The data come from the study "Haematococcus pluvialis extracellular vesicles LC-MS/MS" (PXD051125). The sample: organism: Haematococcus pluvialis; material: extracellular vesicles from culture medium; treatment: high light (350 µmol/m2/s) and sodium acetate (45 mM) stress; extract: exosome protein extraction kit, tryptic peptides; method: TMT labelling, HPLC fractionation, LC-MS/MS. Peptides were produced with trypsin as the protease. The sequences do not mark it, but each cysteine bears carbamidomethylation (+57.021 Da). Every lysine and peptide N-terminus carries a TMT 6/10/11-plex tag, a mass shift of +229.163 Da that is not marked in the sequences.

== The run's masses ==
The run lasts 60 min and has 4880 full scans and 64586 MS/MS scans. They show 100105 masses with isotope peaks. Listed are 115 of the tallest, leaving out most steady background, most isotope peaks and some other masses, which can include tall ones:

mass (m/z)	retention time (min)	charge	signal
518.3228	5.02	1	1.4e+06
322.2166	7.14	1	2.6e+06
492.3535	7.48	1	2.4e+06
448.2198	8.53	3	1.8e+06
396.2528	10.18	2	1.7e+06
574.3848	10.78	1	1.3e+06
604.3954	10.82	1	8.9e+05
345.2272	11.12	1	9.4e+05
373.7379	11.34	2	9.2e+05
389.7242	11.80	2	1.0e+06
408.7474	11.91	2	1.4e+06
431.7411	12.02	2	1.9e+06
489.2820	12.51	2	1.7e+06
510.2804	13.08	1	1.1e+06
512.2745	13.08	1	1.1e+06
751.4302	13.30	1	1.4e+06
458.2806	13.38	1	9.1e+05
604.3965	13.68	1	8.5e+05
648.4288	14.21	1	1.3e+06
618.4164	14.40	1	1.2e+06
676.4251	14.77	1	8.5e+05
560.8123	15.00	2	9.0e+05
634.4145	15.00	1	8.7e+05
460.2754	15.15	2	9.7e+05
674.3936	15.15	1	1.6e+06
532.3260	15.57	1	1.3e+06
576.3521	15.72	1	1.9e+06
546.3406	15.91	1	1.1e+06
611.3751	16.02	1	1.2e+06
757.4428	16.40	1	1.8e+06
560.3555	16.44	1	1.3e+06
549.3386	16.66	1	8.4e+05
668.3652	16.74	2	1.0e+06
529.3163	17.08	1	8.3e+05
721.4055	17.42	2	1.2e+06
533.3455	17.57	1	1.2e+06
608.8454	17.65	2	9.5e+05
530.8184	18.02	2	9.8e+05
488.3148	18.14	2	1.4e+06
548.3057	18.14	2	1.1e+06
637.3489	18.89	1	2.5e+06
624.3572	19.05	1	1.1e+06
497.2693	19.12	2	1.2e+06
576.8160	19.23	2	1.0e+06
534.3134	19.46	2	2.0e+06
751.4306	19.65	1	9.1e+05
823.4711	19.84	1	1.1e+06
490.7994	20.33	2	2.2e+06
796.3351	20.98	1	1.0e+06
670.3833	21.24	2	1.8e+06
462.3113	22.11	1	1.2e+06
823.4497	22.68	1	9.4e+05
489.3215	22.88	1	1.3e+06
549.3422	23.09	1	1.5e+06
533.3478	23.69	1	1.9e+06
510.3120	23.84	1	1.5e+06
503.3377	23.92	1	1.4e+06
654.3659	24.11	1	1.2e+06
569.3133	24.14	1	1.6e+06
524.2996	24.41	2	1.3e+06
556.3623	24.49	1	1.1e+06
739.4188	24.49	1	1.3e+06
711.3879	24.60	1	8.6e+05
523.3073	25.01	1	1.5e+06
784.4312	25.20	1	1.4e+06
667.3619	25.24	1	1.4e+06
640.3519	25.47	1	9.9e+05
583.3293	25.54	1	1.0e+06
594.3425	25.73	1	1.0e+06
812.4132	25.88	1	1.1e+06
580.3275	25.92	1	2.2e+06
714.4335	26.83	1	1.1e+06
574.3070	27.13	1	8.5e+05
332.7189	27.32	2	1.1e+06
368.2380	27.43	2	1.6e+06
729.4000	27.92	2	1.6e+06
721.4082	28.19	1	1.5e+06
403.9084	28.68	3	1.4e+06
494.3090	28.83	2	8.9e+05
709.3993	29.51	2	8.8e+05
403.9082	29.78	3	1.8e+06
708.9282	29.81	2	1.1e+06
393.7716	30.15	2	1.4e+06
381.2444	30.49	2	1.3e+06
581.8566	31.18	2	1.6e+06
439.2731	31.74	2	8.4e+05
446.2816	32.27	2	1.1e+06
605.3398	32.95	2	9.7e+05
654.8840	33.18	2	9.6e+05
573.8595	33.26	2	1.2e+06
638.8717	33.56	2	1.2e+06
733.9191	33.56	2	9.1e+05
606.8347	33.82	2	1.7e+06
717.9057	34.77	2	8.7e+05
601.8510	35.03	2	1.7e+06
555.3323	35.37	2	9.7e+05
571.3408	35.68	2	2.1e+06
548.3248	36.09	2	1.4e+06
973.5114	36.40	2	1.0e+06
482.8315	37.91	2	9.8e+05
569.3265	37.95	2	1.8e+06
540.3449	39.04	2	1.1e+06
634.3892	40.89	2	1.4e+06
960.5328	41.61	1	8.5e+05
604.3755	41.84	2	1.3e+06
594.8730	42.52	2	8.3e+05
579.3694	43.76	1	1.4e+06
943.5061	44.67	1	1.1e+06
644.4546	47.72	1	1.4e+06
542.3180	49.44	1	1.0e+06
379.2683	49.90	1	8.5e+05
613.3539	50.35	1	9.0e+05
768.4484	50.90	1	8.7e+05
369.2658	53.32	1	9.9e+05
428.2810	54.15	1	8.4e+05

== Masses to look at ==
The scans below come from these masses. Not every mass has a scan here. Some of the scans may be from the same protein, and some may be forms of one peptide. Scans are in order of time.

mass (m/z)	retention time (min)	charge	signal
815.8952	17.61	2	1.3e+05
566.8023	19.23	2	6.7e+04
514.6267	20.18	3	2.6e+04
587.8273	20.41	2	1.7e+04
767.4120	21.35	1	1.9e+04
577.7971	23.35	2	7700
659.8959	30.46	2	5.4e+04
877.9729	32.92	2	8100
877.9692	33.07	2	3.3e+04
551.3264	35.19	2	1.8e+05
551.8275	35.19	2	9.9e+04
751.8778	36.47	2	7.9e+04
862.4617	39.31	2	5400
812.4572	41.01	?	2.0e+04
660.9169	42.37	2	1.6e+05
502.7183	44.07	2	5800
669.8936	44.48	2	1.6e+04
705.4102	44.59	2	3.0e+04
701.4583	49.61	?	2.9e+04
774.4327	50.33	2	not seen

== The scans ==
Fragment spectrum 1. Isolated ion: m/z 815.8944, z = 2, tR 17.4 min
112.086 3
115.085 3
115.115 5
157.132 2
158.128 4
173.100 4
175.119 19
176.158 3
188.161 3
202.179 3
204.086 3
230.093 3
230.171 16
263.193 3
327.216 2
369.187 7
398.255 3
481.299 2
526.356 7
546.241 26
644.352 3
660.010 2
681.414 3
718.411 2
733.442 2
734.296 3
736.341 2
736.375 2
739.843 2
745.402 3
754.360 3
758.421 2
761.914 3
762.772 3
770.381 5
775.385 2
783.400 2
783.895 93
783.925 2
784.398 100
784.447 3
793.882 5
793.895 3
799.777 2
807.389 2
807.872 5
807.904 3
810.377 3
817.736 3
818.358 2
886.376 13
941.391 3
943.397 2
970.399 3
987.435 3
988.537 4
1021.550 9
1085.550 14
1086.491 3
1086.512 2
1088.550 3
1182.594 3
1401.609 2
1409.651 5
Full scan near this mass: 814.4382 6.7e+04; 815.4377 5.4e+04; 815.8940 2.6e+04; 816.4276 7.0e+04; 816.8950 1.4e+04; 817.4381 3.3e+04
First choice: PAM[+15.9949]VTPGADCPNR 99%
From: fructose-bisphosphate aldolase (HaLaN_17607, A0A699ZLL6, Haematococcus lacustris)
What each peak is: 112.09 imm(R-NH3), 175.12 y1+, 327.22 b1+, 369.19 y3-NH3+, 398.26 b2+, 546.24 y4+, 644.35 b4+, 745.40 b5+, 783.90 parent-CH4SO++, 784.40 parent-CH4SO++ isotope, 807.39 parent-NH3++, 886.38 y8+, 970.40 y9-NH3+, 987.44 y9+, 1021.55 b9-CH4SO+, 1085.55 b9+, 1086.49 y10+

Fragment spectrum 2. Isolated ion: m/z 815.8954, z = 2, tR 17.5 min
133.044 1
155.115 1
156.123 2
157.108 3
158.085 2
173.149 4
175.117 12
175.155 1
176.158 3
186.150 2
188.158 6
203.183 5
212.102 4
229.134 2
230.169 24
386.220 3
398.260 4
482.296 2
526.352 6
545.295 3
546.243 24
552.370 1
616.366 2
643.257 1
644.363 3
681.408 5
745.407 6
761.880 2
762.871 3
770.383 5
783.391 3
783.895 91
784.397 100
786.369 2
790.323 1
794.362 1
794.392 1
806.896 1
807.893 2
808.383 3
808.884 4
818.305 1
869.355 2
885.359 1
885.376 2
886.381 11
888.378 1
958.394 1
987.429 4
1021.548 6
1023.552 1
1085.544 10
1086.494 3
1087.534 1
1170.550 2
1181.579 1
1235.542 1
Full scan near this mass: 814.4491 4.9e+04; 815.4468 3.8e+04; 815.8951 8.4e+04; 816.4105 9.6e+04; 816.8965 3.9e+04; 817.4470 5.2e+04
Same precursor as scan 1 and at about the same time. The peaks in common include scan 1's b4+, b5+, b9+, y1+, y4+, y8+, y9+ and y10+.
First choice: PAM[+15.9949]VTPGADCPNR 99%
From: fructose-bisphosphate aldolase (HaLaN_17607, A0A699ZLL6, Haematococcus lacustris)
What each peak is: 133.04 imm(C(cam)), 157.11 y1-H2O+, 175.12 y1+, 230.17 whole tag, 386.22 y3+, 398.26 b2+, 545.30 b3+, 546.24 y4+, 616.37 a4+, 643.26 y5-H2O+, 644.36 b4+, 681.41 b5-CH4SO+, 745.41 b5+, 783.90 parent-CH4SO++, 784.40 parent-CH4SO++ isotope, 806.90 parent-H2O++, 869.36 y8-NH3+, 886.38 y8+, 987.43 y9+, 1021.55 b9-CH4SO+, 1085.54 b9+, 1086.49 y10+, 1181.58 b10-CH4SO+

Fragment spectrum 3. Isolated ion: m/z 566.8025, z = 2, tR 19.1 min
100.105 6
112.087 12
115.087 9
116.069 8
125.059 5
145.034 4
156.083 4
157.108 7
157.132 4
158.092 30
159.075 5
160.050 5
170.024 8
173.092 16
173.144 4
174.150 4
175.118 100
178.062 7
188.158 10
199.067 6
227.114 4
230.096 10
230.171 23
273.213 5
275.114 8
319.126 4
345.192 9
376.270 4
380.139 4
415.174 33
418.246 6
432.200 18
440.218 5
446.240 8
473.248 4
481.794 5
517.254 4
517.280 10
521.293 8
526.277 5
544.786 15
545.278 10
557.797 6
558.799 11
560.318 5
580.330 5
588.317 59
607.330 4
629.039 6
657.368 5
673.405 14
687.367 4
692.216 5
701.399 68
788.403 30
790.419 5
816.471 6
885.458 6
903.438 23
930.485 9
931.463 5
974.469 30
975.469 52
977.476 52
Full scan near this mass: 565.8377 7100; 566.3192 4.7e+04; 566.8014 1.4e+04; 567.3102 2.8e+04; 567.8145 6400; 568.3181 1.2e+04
First choice: DTAALPCR 99%
From: RING-type E3 ubiquitin transferase (HaLaN_03459, A0A699YEH9, Haematococcus lacustris)
What each peak is: 112.09 imm(R-NH3), 157.11 y1-H2O+, 158.09 y1-NH3+, 173.09 internal TA, 175.12 y1+, 345.19 b1+, 415.17 y3-NH3+, 418.25 a2+, 432.20 y3+, 446.24 b2+, 517.28 b3+, 545.28 y4+, 557.80 parent-H2O++, 560.32 a4+, 588.32 b4+, 673.41 a5+, 701.40 b5+, 788.40 y7+

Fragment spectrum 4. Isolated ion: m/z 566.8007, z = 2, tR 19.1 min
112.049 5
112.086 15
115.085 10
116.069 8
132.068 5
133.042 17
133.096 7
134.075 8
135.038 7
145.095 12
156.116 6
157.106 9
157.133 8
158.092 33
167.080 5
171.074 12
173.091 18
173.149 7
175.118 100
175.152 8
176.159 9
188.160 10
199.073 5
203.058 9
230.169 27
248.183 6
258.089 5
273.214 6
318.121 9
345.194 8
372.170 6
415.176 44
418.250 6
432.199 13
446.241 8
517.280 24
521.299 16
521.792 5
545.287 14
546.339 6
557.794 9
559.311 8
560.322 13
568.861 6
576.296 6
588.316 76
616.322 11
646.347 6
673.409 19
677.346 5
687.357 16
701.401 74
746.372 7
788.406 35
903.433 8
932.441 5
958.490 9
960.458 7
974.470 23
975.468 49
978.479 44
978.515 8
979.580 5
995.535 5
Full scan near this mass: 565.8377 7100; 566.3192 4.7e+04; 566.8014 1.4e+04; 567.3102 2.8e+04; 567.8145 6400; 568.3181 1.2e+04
Same precursor as scan 3 and at about the same time. Recurring here: scan 3's b2+, b3+, b4+, b5+, y1+, y3+, y4+ and y7+.
First choice: DTAALPCR 99%
From: RING-type E3 ubiquitin transferase (HaLaN_03459, A0A699YEH9, Haematococcus lacustris)
What each peak is: 112.09 imm(R-NH3), 133.04 imm(C(cam)), 145.10 internal TA-CO, 157.11 y1-H2O+, 158.09 y1-NH3+, 173.09 internal TA, 175.12 y1+, 230.17 whole tag, 258.09 internal PC, 318.12 y2-NH3+, 345.19 b1+, 415.18 y3-NH3+, 418.25 a2+, 432.20 y3+, 446.24 b2+, 517.28 b3+, 545.29 y4+, 557.79 parent-H2O++, 560.32 a4+, 588.32 b4+, 616.32 y5+, 673.41 a5+, 687.36 y6+, 701.40 b5+, 788.41 y7+, 958.49 b7+

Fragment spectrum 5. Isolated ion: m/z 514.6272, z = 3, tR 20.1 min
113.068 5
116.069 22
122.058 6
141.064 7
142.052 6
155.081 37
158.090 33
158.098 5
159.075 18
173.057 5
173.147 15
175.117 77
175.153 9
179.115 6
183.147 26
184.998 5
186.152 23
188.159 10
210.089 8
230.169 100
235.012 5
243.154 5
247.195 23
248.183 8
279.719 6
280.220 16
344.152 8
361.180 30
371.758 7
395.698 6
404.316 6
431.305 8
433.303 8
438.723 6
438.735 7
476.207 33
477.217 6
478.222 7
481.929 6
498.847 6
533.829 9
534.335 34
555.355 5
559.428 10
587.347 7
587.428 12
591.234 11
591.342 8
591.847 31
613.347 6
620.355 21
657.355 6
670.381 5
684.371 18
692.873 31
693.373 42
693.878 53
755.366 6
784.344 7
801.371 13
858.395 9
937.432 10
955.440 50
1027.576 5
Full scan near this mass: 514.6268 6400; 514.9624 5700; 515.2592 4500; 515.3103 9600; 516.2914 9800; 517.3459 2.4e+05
First choice: KPGPLDDGER 99%
From: BZIP domain-containing protein (HaLaN_11852, A0A699Z8M7, Haematococcus lacustris)
What each peak is: 158.09 y1-NH3+, 175.12 y1+, 230.17 whole tag, 344.15 y3-NH3+, 361.18 y3+, 476.21 y4+, 478.22 y9++, 533.83 b6++, 559.43 a1+, 587.43 b1+, 591.23 y5+, 591.34 b7++, 684.37 b9++, 784.34 y7-NH3+, 801.37 y7+, 858.40 y8+, 937.43 y9-H2O+, 955.44 y9+

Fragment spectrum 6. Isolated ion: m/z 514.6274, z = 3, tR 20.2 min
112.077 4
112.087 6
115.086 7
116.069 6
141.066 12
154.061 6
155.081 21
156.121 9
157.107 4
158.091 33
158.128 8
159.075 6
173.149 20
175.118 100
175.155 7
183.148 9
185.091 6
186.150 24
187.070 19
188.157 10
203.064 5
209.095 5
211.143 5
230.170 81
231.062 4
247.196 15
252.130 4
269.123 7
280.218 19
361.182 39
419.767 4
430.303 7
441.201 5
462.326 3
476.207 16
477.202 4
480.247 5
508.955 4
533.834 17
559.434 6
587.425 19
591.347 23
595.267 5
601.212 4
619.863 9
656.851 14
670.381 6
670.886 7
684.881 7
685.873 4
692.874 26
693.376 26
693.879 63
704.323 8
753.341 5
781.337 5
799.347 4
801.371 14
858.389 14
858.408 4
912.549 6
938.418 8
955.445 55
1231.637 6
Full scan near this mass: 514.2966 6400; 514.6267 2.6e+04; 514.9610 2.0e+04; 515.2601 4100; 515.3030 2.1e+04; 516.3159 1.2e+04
The same precursor as scan 5 and at about the same time. Recurring here: scan 5's b6++, b7++, y1+, y3+, y4+, y7+, y8+ and y9+.
First choice: KPGPLDDGER 99%
From: BZIP domain-containing protein (HaLaN_11852, A0A699Z8M7, Haematococcus lacustris)
What each peak is: 112.09 imm(R-NH3), 157.11 y1-H2O+, 158.09 y1-NH3+, 175.12 y1+, 230.17 whole tag, 361.18 y3+, 476.21 y4+, 480.25 internal PGPLD, 508.96 parent-NH3+++, 533.83 b6++, 559.43 a1+, 587.43 b1+, 591.35 b7++, 595.27 internal PGPLDD, 619.86 b8++, 704.32 y6+, 801.37 y7+, 858.39 y8+, 938.42 y9-NH3+, 955.45 y9+

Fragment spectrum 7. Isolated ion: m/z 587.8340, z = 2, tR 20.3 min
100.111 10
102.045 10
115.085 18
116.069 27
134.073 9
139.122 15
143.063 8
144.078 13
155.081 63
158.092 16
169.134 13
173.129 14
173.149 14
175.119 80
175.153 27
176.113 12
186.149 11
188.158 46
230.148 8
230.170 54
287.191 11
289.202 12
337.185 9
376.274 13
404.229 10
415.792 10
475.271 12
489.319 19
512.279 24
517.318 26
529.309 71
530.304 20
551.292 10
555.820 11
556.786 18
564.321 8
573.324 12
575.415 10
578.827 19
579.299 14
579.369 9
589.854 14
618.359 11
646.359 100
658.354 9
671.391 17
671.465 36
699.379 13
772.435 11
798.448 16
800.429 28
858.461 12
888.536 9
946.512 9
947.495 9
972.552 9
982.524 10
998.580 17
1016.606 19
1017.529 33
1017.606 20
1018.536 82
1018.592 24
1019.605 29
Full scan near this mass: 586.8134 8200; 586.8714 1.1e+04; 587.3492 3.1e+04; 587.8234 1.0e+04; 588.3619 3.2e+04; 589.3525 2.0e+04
First choice: SSLEPGVTR 99%
From: Elongation factor Tu, chloroplastic (HaLaN_20616, A0A699ZWK5, Haematococcus lacustris)
What each peak is: 158.09 y1-NH3+, 175.12 y1+, 230.17 whole tag, 289.20 a1+, 404.23 b2+, 489.32 a3+, 512.28 y5-NH3+, 517.32 b3+, 529.31 y5+, 578.83 parent-H2O++, 646.36 b4+, 658.35 y6+, 772.44 a6+, 800.43 b6+, 858.46 y8+, 982.52 b8-H2O+

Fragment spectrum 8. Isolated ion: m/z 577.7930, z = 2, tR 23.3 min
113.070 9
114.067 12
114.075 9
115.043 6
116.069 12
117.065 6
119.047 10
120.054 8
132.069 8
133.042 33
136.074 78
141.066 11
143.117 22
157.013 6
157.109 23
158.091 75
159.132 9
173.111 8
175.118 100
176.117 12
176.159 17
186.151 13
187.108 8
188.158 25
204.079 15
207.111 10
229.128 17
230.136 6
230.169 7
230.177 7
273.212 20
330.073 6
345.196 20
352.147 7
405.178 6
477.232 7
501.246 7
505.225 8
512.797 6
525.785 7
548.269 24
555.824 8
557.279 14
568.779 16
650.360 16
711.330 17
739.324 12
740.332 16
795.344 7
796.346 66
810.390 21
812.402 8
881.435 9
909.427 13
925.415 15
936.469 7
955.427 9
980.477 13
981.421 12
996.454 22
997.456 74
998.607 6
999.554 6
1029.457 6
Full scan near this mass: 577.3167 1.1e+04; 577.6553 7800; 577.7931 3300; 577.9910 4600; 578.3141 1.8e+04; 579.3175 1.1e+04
First choice: DCAYGLAR 99%
From: fructose-bisphosphate aldolase (HaLaN_17607, A0A699ZLL6, Haematococcus lacustris)
What each peak is: 133.04 imm(C(cam)), 136.07 imm(Y), 157.11 y1-H2O+, 158.09 y1-NH3+, 175.12 y1+, 229.13 y2-NH3+, 230.17 whole tag, 345.20 b1+, 477.23 a2+, 505.23 b2+, 548.27 a3+, 650.36 y6+, 711.33 a4+, 739.32 b4+, 796.35 b5+, 810.39 y7+, 881.44 a6+, 909.43 b6+

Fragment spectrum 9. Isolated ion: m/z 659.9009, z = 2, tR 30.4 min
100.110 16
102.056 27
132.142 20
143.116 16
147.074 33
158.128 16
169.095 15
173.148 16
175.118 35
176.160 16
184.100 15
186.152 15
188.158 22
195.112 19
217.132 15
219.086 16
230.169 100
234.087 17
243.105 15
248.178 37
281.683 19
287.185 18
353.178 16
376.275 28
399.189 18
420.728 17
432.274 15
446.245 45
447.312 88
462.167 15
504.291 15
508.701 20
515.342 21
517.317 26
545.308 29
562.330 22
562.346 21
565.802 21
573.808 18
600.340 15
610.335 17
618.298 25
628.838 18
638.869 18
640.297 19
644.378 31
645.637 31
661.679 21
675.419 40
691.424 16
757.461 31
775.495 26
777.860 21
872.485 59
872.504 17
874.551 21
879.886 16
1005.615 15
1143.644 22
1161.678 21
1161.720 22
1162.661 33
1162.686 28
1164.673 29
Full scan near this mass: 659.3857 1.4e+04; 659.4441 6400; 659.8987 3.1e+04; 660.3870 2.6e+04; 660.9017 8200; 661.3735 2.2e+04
First choice: SEVVLDAK 99%
From: Homoserine dehydrogenase (HaLaN_19889, A0A699ZK81, Haematococcus lacustris)
What each peak is: 102.06 imm(E), 230.17 whole tag, 376.28 y1+, 446.25 b2+, 447.31 y2+, 517.32 a3+, 545.31 b3+, 562.35 y3+, 644.38 b4+, 675.42 y4+, 757.46 b5+, 872.49 b6+

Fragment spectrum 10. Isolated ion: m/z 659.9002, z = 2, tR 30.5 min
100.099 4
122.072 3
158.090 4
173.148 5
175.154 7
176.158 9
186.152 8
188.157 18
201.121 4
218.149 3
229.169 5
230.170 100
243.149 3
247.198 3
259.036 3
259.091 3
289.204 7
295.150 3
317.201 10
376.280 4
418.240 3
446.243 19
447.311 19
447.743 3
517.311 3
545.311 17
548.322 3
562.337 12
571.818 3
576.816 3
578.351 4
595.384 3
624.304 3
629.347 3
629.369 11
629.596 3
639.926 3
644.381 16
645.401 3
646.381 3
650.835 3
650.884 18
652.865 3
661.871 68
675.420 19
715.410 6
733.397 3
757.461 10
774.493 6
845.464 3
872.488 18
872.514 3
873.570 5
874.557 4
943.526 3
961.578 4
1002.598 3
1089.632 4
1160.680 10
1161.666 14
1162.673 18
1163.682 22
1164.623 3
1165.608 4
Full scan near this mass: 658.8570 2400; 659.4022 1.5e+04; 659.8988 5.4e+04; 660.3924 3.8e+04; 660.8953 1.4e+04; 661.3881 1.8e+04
Same precursor as scan 9 and at about the same time. Recurring here: that scan's b2+, b3+, b4+, b5+, b6+, y2+, y3+ and y4+.
First choice: SEVVLDAK 99%
From: Homoserine dehydrogenase (HaLaN_19889, A0A699ZK81, Haematococcus lacustris)
What each peak is: 230.17 whole tag, 289.20 a1+, 317.20 b1+, 446.24 b2+, 447.31 y2+, 517.31 a3+, 545.31 b3+, 562.34 y3+, 644.38 b4+, 675.42 y4+, 757.46 b5+, 774.49 y5+, 872.49 b6+, 943.53 b7+, 1002.60 y7+

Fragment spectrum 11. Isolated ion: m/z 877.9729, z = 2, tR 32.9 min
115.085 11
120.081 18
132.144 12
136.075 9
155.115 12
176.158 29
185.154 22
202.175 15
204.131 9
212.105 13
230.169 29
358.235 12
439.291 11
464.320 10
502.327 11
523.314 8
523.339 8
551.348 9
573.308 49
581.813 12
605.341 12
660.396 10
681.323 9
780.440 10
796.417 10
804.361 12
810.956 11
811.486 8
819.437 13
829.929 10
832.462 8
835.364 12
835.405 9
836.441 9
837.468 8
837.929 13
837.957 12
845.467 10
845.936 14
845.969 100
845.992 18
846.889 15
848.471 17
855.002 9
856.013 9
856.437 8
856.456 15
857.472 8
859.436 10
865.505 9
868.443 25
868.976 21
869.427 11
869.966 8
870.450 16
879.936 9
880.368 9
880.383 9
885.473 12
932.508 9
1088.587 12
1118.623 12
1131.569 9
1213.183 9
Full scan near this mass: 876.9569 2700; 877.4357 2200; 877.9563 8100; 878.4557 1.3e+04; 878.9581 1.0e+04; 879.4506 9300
First choice: VEDPTVNM[+15.9949]TFK 90%
From: Elongation factor Tu, chloroplastic (HaLaN_20616, A0A699ZWK5, Haematococcus lacustris)
What each peak is: 120.08 imm(F), 230.17 whole tag, 523.34 y2+, 573.31 b3+, 845.97 parent-CH4SO++, 868.44 y5-NH3+, 868.98 parent-H2O++, 885.47 y5+, 1131.57 b8+

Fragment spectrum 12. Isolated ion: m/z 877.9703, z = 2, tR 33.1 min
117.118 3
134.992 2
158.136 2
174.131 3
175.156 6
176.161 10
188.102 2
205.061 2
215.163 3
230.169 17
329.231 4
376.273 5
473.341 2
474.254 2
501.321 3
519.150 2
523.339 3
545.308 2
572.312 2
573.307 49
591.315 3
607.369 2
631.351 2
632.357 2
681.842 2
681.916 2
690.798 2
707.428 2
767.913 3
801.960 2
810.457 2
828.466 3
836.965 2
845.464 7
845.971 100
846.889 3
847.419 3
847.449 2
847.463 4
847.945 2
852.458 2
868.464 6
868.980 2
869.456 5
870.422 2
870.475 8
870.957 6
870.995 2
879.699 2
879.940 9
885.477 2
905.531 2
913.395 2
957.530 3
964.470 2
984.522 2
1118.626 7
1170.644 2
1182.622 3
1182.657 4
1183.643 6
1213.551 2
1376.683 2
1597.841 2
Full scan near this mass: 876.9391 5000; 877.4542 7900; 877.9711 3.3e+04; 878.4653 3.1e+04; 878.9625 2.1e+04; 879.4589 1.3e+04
Same precursor as scan 11 and at about the same time. Recurring here: scan 11's b3+, y2+ and y5+.
First choice: VEDPTVNM[+15.9949]TFK 99%
From: Elongation factor Tu, chloroplastic (HaLaN_20616, A0A699ZWK5, Haematococcus lacustris)
What each peak is: 230.17 whole tag, 376.27 y1+, 523.34 y2+, 545.31 a3+, 573.31 b3+, 607.37 y3-NH3+, 707.43 y4-CH4SO+, 845.97 parent-CH4SO++, 852.46 b6-H2O+, 868.98 parent-H2O++, 869.46 parent-NH3++, 870.48 b6+, 885.48 y5+, 984.52 b7+, 1182.62 y8+

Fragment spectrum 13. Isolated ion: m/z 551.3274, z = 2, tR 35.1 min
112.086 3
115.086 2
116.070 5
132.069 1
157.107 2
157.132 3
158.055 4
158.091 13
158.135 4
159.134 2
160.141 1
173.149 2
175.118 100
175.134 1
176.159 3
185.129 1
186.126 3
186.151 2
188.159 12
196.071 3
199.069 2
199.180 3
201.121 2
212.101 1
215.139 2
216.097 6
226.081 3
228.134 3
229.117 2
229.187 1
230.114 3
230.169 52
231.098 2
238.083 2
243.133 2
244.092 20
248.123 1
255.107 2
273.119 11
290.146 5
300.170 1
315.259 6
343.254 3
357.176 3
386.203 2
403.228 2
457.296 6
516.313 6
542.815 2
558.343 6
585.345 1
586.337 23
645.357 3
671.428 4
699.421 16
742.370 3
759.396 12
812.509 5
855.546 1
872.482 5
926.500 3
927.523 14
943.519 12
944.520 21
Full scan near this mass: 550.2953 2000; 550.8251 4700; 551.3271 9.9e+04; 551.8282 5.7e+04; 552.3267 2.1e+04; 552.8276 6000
First choice: INEIIDR 90%
From: Qc-SNARE protein, SYP7-family (HaLaN_16317, A0A699Z9N7, Haematococcus lacustris)
What each peak is: 112.09 imm(R-NH3), 157.11 y1-H2O+, 158.09 y1-NH3+, 175.12 y1+, 201.12 internal ID-CO, 215.14 internal EI-CO, 216.10 internal NE-CO, 226.08 internal NE-H2O, 229.12 internal ID, 230.17 whole tag, 243.13 internal EI, 244.09 internal NE, 273.12 y2-NH3+, 290.15 y2+, 315.26 a1+, 343.25 b1+, 357.18 internal NEI, 386.20 y3-NH3+, 403.23 y3+, 457.30 b2+, 516.31 y4+, 542.82 parent-NH3++, 558.34 a3+, 586.34 b3+, 645.36 y5+, 671.43 a4+, 699.42 b4+, 742.37 y6-NH3+, 759.40 y6+, 812.51 b5+, 927.52 b6+

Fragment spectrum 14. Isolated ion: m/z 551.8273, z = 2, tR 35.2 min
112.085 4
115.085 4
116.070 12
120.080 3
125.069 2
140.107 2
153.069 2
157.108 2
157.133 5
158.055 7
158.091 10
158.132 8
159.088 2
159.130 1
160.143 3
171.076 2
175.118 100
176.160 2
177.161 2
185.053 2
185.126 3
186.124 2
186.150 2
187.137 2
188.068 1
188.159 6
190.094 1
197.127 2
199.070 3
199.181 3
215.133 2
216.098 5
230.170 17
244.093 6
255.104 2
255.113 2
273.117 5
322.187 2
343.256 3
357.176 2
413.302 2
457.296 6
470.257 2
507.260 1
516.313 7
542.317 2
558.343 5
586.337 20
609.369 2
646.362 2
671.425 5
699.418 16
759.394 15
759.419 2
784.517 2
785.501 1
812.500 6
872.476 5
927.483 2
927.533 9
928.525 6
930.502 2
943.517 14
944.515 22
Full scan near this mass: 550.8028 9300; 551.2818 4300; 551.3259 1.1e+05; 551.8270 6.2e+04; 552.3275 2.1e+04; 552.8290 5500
First choice: INEIIDR with an M+1 precursor 95%
From: Qc-SNARE protein, SYP7-family (HaLaN_16317, A0A699Z9N7, Haematococcus lacustris)
What each peak is: 112.09 imm(R-NH3), 157.11 y1-H2O+, 158.09 y1-NH3+, 175.12 y1+, 216.10 internal NE-CO, 230.17 whole tag, 244.09 internal NE, 273.12 y2-NH3+, 343.26 b1+, 357.18 internal NEI, 457.30 b2+, 470.26 internal NEII, 516.31 y4+, 542.32 parent-H2O++, 558.34 a3+, 586.34 b3+, 671.43 a4+, 699.42 b4+, 759.39 y6+, 812.50 b5+, 927.53 b6+

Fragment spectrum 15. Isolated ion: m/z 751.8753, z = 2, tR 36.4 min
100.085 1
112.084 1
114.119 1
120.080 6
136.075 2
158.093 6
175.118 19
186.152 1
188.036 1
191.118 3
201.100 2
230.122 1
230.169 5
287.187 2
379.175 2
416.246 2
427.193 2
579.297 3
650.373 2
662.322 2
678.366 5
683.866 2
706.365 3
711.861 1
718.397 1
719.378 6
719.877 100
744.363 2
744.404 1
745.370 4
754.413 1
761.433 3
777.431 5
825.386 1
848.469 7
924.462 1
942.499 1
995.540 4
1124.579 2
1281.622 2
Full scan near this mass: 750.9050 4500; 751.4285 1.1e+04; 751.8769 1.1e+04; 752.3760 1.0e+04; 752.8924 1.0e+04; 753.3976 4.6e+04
First choice: GYEVVAFEGM[+15.9949]R 99%
From: FkbM family methyltransferase (HaLaN_14868, A0A699Z6D0, Haematococcus lacustris)
What each peak is: 120.08 imm(F), 136.08 imm(Y), 158.09 y1-NH3+, 175.12 y1+, 230.17 whole tag, 287.19 b1+, 379.18 y3+, 579.30 b3+, 650.37 a4+, 662.32 y6-CH4SO+, 678.37 b4+, 719.88 parent-CH4SO++, 777.43 b5+, 825.39 y7+, 848.47 b6+, 924.46 y8+, 995.54 b7+, 1124.58 b8+

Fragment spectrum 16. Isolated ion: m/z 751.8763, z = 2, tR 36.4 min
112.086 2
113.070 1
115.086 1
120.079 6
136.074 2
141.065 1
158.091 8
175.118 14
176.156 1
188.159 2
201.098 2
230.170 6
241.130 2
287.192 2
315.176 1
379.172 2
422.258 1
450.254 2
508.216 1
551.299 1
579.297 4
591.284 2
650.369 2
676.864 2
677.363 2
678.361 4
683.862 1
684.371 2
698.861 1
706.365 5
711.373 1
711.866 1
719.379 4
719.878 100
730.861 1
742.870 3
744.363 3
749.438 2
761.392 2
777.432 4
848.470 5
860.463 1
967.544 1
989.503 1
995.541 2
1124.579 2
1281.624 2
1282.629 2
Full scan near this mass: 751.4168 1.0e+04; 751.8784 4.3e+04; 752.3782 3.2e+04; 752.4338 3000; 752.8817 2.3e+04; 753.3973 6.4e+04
Same precursor as scan 15 and at about the same time. Shared peaks include scan 15's b3+, b4+, b5+, b6+, b7+, b8+, y1+ and y3+.
First choice: GYEVVAFEGM[+15.9949]R 99%
From: FkbM family methyltransferase (HaLaN_14868, A0A699Z6D0, Haematococcus lacustris)
What each peak is: 112.09 imm(R-NH3), 120.08 imm(F), 136.07 imm(Y), 158.09 y1-NH3+, 175.12 y1+, 230.17 whole tag, 287.19 b1+, 315.18 y3-CH4SO+, 379.17 y3+, 422.26 a2+, 450.25 b2+, 508.22 y4+, 551.30 a3+, 579.30 b3+, 591.28 y5-CH4SO+, 650.37 a4+, 678.36 b4+, 719.88 parent-CH4SO++, 742.87 parent-H2O++, 749.44 a5+, 761.39 y7-CH4SO+, 777.43 b5+, 848.47 b6+, 860.46 y8-CH4SO+, 967.54 a7+, 989.50 y9-CH4SO+, 995.54 b7+, 1124.58 b8+

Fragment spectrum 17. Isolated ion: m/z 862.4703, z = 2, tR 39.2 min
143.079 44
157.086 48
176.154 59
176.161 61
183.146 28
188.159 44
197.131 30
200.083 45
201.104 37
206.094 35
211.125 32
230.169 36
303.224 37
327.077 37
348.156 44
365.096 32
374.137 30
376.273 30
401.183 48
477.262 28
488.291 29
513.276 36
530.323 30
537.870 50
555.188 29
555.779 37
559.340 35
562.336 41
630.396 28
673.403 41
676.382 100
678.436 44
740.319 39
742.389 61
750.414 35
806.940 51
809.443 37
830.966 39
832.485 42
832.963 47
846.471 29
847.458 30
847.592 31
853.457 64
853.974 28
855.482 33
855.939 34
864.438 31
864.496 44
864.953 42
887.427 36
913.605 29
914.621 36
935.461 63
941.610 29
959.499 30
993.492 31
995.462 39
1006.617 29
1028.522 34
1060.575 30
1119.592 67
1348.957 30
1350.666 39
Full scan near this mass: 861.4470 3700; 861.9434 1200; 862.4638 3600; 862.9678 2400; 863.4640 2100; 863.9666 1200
First choice: SEAFEAAIAGGDK 98%
From: WD_REPEATS_REGION domain-containing protein (HaLaN_03926, A0A699YFK1, Haematococcus lacustris)
What each peak is: 230.17 whole tag, 376.27 y1+, 530.32 y3-H2O+, 676.38 y5+, 853.46 parent-H2O++, 864.44 b6+, 935.46 b7+, 1060.58 y9+, 1119.59 b9+

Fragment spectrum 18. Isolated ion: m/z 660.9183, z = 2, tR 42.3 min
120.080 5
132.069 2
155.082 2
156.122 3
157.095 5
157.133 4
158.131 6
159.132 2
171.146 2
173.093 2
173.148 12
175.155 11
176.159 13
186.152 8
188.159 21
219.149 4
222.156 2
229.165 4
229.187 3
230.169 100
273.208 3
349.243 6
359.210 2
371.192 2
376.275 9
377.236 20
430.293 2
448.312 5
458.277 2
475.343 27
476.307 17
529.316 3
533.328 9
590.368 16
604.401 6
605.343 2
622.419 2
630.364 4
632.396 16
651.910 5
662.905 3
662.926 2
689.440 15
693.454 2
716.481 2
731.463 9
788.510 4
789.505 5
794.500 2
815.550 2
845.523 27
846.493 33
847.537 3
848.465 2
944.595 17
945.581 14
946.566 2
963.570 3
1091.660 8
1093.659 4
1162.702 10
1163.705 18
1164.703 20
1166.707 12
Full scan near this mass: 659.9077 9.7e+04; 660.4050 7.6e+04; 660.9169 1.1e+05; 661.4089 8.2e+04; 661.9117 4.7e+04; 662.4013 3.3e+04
First choice: FVGVVDVK 99%
From: Homoserine dehydrogenase (HaLaN_19889, A0A699ZK81, Haematococcus lacustris)
What each peak is: 120.08 imm(F), 157.10 internal VG, 230.17 whole tag, 349.24 a1+, 371.19 internal GVVD, 376.28 y1+, 377.24 b1+, 448.31 a2+, 475.34 y2+, 476.31 b2+, 533.33 b3+, 590.37 y3+, 604.40 a4+, 632.40 b4+, 651.91 parent-H2O++, 689.44 y4+, 731.46 b5+, 788.51 y5+, 845.52 y6+, 846.49 b6+, 944.60 y7+

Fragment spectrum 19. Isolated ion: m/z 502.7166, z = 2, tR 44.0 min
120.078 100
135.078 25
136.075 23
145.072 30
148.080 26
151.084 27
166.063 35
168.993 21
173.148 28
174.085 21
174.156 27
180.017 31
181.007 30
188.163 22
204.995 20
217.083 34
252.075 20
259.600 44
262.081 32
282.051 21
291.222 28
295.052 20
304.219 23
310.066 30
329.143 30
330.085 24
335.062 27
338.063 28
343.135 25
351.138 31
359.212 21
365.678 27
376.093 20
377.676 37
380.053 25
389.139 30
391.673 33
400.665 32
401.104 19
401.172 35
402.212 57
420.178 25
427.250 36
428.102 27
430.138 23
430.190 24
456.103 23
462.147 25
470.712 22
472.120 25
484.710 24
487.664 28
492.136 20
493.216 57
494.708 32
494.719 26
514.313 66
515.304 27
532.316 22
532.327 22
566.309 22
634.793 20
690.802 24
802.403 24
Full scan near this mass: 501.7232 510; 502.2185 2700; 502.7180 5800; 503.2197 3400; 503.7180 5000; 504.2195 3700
First choice: unknown

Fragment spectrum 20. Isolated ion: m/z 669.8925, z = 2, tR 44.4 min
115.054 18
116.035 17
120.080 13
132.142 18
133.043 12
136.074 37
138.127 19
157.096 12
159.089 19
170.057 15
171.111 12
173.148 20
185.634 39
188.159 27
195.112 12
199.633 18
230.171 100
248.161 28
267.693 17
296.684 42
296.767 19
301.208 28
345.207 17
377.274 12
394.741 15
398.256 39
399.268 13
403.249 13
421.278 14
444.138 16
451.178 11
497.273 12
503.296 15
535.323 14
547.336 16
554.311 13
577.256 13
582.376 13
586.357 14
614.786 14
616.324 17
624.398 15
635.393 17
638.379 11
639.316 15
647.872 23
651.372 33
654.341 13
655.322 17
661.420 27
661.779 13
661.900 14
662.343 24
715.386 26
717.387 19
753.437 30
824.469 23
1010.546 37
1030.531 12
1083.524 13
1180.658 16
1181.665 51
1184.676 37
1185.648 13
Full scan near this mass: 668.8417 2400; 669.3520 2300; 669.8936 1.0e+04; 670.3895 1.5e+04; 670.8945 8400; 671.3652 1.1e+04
First choice: VWAETFK 50%
From: fructose-bisphosphate aldolase (HaLaN_17607, A0A699ZLL6, Haematococcus lacustris), if the peptide is right
What each peak is: 120.08 imm(F), 159.09 imm(W), 230.17 whole tag, 497.27 y6-NH3++, 586.36 b3+, 624.40 y3+, 715.39 b4+, 753.44 y4+, 824.47 y5+, 1010.55 y6+

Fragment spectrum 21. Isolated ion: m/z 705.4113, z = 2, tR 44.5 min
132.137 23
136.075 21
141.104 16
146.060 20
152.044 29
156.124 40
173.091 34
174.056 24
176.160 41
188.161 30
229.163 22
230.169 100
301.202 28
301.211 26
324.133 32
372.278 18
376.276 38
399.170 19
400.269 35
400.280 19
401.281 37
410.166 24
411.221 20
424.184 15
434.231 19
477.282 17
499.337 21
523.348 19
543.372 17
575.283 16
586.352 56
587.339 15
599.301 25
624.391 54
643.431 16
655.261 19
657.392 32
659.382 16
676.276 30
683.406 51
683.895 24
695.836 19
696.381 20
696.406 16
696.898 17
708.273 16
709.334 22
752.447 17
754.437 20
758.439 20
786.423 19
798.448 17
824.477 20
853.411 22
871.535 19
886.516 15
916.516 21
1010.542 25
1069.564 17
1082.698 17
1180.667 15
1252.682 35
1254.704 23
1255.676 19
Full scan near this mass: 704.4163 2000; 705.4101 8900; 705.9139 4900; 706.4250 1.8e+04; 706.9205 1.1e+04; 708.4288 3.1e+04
First choice: AVWAETFK 99%
From: fructose-bisphosphate aldolase (HaLaN_17607, A0A699ZLL6, Haematococcus lacustris)
What each peak is: 230.17 whole tag, 301.21 b1+, 372.28 a2+, 376.28 y1+, 400.28 b2+, 523.35 y2+, 586.35 b3+, 624.39 y3+, 657.39 b4+, 696.41 parent-H2O++, 696.90 parent-NH3++, 758.44 a5+, 786.42 b5+, 824.48 y5+, 1010.54 y6+

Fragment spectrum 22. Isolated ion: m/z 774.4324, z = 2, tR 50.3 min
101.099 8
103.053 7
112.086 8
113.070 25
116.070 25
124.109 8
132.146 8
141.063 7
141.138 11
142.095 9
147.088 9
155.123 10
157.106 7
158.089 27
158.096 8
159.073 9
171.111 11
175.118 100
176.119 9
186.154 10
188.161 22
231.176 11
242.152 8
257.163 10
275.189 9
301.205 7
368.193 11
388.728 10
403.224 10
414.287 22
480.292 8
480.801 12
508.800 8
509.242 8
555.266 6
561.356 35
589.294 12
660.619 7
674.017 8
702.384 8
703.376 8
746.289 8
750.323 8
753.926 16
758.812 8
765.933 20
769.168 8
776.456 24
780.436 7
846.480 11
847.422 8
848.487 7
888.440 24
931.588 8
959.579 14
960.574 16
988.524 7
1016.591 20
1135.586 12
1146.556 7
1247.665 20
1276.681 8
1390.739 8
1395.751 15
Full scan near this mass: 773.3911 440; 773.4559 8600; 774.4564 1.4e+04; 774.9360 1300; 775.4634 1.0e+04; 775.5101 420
First choice: ALFVDALGEEVR 99%
From: Ras-related protein Rab-23 (HaLaN_07174, A0A699Z7Z0, Haematococcus lacustris)
What each peak is: 112.09 imm(R-NH3), 157.11 y1-H2O+, 158.09 y1-NH3+, 175.12 y1+, 257.16 y2-NH3+, 301.21 b1+, 403.22 y3+, 414.29 b2+, 561.36 b3+, 589.29 y5+, 702.38 y6+, 765.93 parent-NH3++, 846.48 b6+, 888.44 y8+, 959.58 b7+, 960.57 b7+ isotope, 1016.59 b8+, 1247.67 y11+

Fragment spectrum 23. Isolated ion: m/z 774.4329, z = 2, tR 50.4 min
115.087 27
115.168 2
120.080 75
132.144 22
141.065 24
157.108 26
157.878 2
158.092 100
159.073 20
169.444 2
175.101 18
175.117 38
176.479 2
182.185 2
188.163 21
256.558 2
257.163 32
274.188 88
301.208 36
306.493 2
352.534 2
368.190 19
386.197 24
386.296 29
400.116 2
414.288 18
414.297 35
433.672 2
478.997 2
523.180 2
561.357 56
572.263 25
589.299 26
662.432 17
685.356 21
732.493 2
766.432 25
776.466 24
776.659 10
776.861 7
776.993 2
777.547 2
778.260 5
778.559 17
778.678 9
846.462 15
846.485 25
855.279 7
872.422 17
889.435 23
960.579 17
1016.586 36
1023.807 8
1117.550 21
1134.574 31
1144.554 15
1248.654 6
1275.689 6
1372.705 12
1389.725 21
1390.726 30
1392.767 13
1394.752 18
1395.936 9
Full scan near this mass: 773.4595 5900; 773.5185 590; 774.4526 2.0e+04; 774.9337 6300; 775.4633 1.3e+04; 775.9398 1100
Same precursor as scan 22 and at about the same time. Recurring here: scan 22's b1+, b2+, b3+, b6+, b8+, y1+ and y5+.
First choice: ALFVDALGEEVR 99%
From: Ras-related protein Rab-23 (HaLaN_07174, A0A699Z7Z0, Haematococcus lacustris)
What each peak is: 120.08 imm(F), 157.11 y1-H2O+, 158.09 y1-NH3+, 175.12 y1+, 257.16 y2-NH3+, 274.19 y2+, 301.21 b1+, 386.20 y3-NH3+, 386.30 a2+, 414.29 b2+, 561.36 b3+, 572.26 y5-NH3+, 589.30 y5+, 685.36 y6-NH3+, 846.49 b6+, 1016.59 b8+, 1117.55 y10-NH3+, 1134.57 y10+

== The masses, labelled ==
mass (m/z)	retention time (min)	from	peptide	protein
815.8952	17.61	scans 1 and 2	PAM[+15.9949]VTPGADCPNR	fructose-bisphosphate aldolase (A0A699ZLL6)
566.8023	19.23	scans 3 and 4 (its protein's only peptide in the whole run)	DTAALPCR	RING-type E3 ubiquitin transferase (A0A699YEH9) (rests on one peptide)
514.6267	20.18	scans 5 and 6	KPGPLDDGER	BZIP domain-containing protein (A0A699Z8M7)
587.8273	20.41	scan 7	SSLEPGVTR	Elongation factor Tu, chloroplastic (A0A699ZWK5)
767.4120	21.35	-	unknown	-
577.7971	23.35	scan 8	DCAYGLAR	fructose-bisphosphate aldolase (A0A699ZLL6)
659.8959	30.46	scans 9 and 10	SEVVLDAK	Homoserine dehydrogenase (A0A699ZK81)
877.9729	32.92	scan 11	VEDPTVNM[+15.9949]TFK	Elongation factor Tu, chloroplastic (A0A699ZWK5)
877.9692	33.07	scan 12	VEDPTVNM[+15.9949]TFK	Elongation factor Tu, chloroplastic (A0A699ZWK5)
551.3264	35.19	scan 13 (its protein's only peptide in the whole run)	INEIIDR	Qc-SNARE protein, SYP7-family (A0A699Z9N7) (rests on one peptide)
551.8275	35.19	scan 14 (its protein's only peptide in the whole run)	INEIIDR with an M+1 precursor	Qc-SNARE protein, SYP7-family (A0A699Z9N7) (rests on one peptide)
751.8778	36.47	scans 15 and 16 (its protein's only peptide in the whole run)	GYEVVAFEGM[+15.9949]R	FkbM family methyltransferase (A0A699Z6D0) (rests on one peptide)
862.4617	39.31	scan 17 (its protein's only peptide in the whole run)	SEAFEAAIAGGDK	WD_REPEATS_REGION domain-containing protein (A0A699YFK1) (rests on one peptide)
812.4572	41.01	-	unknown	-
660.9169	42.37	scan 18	FVGVVDVK	Homoserine dehydrogenase (A0A699ZK81)
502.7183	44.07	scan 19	unknown	-
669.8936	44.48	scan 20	VWAETFK (only a guess)	fructose-bisphosphate aldolase (A0A699ZLL6), if the peptide is right
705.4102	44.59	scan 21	AVWAETFK	fructose-bisphosphate aldolase (A0A699ZLL6)
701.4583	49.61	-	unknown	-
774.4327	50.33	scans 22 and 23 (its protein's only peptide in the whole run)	ALFVDALGEEVR	Ras-related protein Rab-23 (A0A699Z7Z0) (rests on one peptide)

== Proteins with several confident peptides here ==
- Scans 1, 2, 8 and 21: 3 peptides of fructose-bisphosphate aldolase (HaLaN_17607, A0A699ZLL6, Haematococcus lacustris). These scans cover residues 6-13, 48-55 and 71-83 of its 202 residues. Scan 20 may belong here too.
- Scans 7, 11 and 12: 2 peptides of Elongation factor Tu, chloroplastic (HaLaN_20616, A0A699ZWK5, Haematococcus lacustris). These scans cover residues 326-334 and 389-399 of its 569 residues.
- Scans 9, 10 and 18: 2 peptides of Homoserine dehydrogenase (HaLaN_19889, A0A699ZK81, Haematococcus lacustris). These scans cover residues 39-46 and 130-137 of its 176 residues.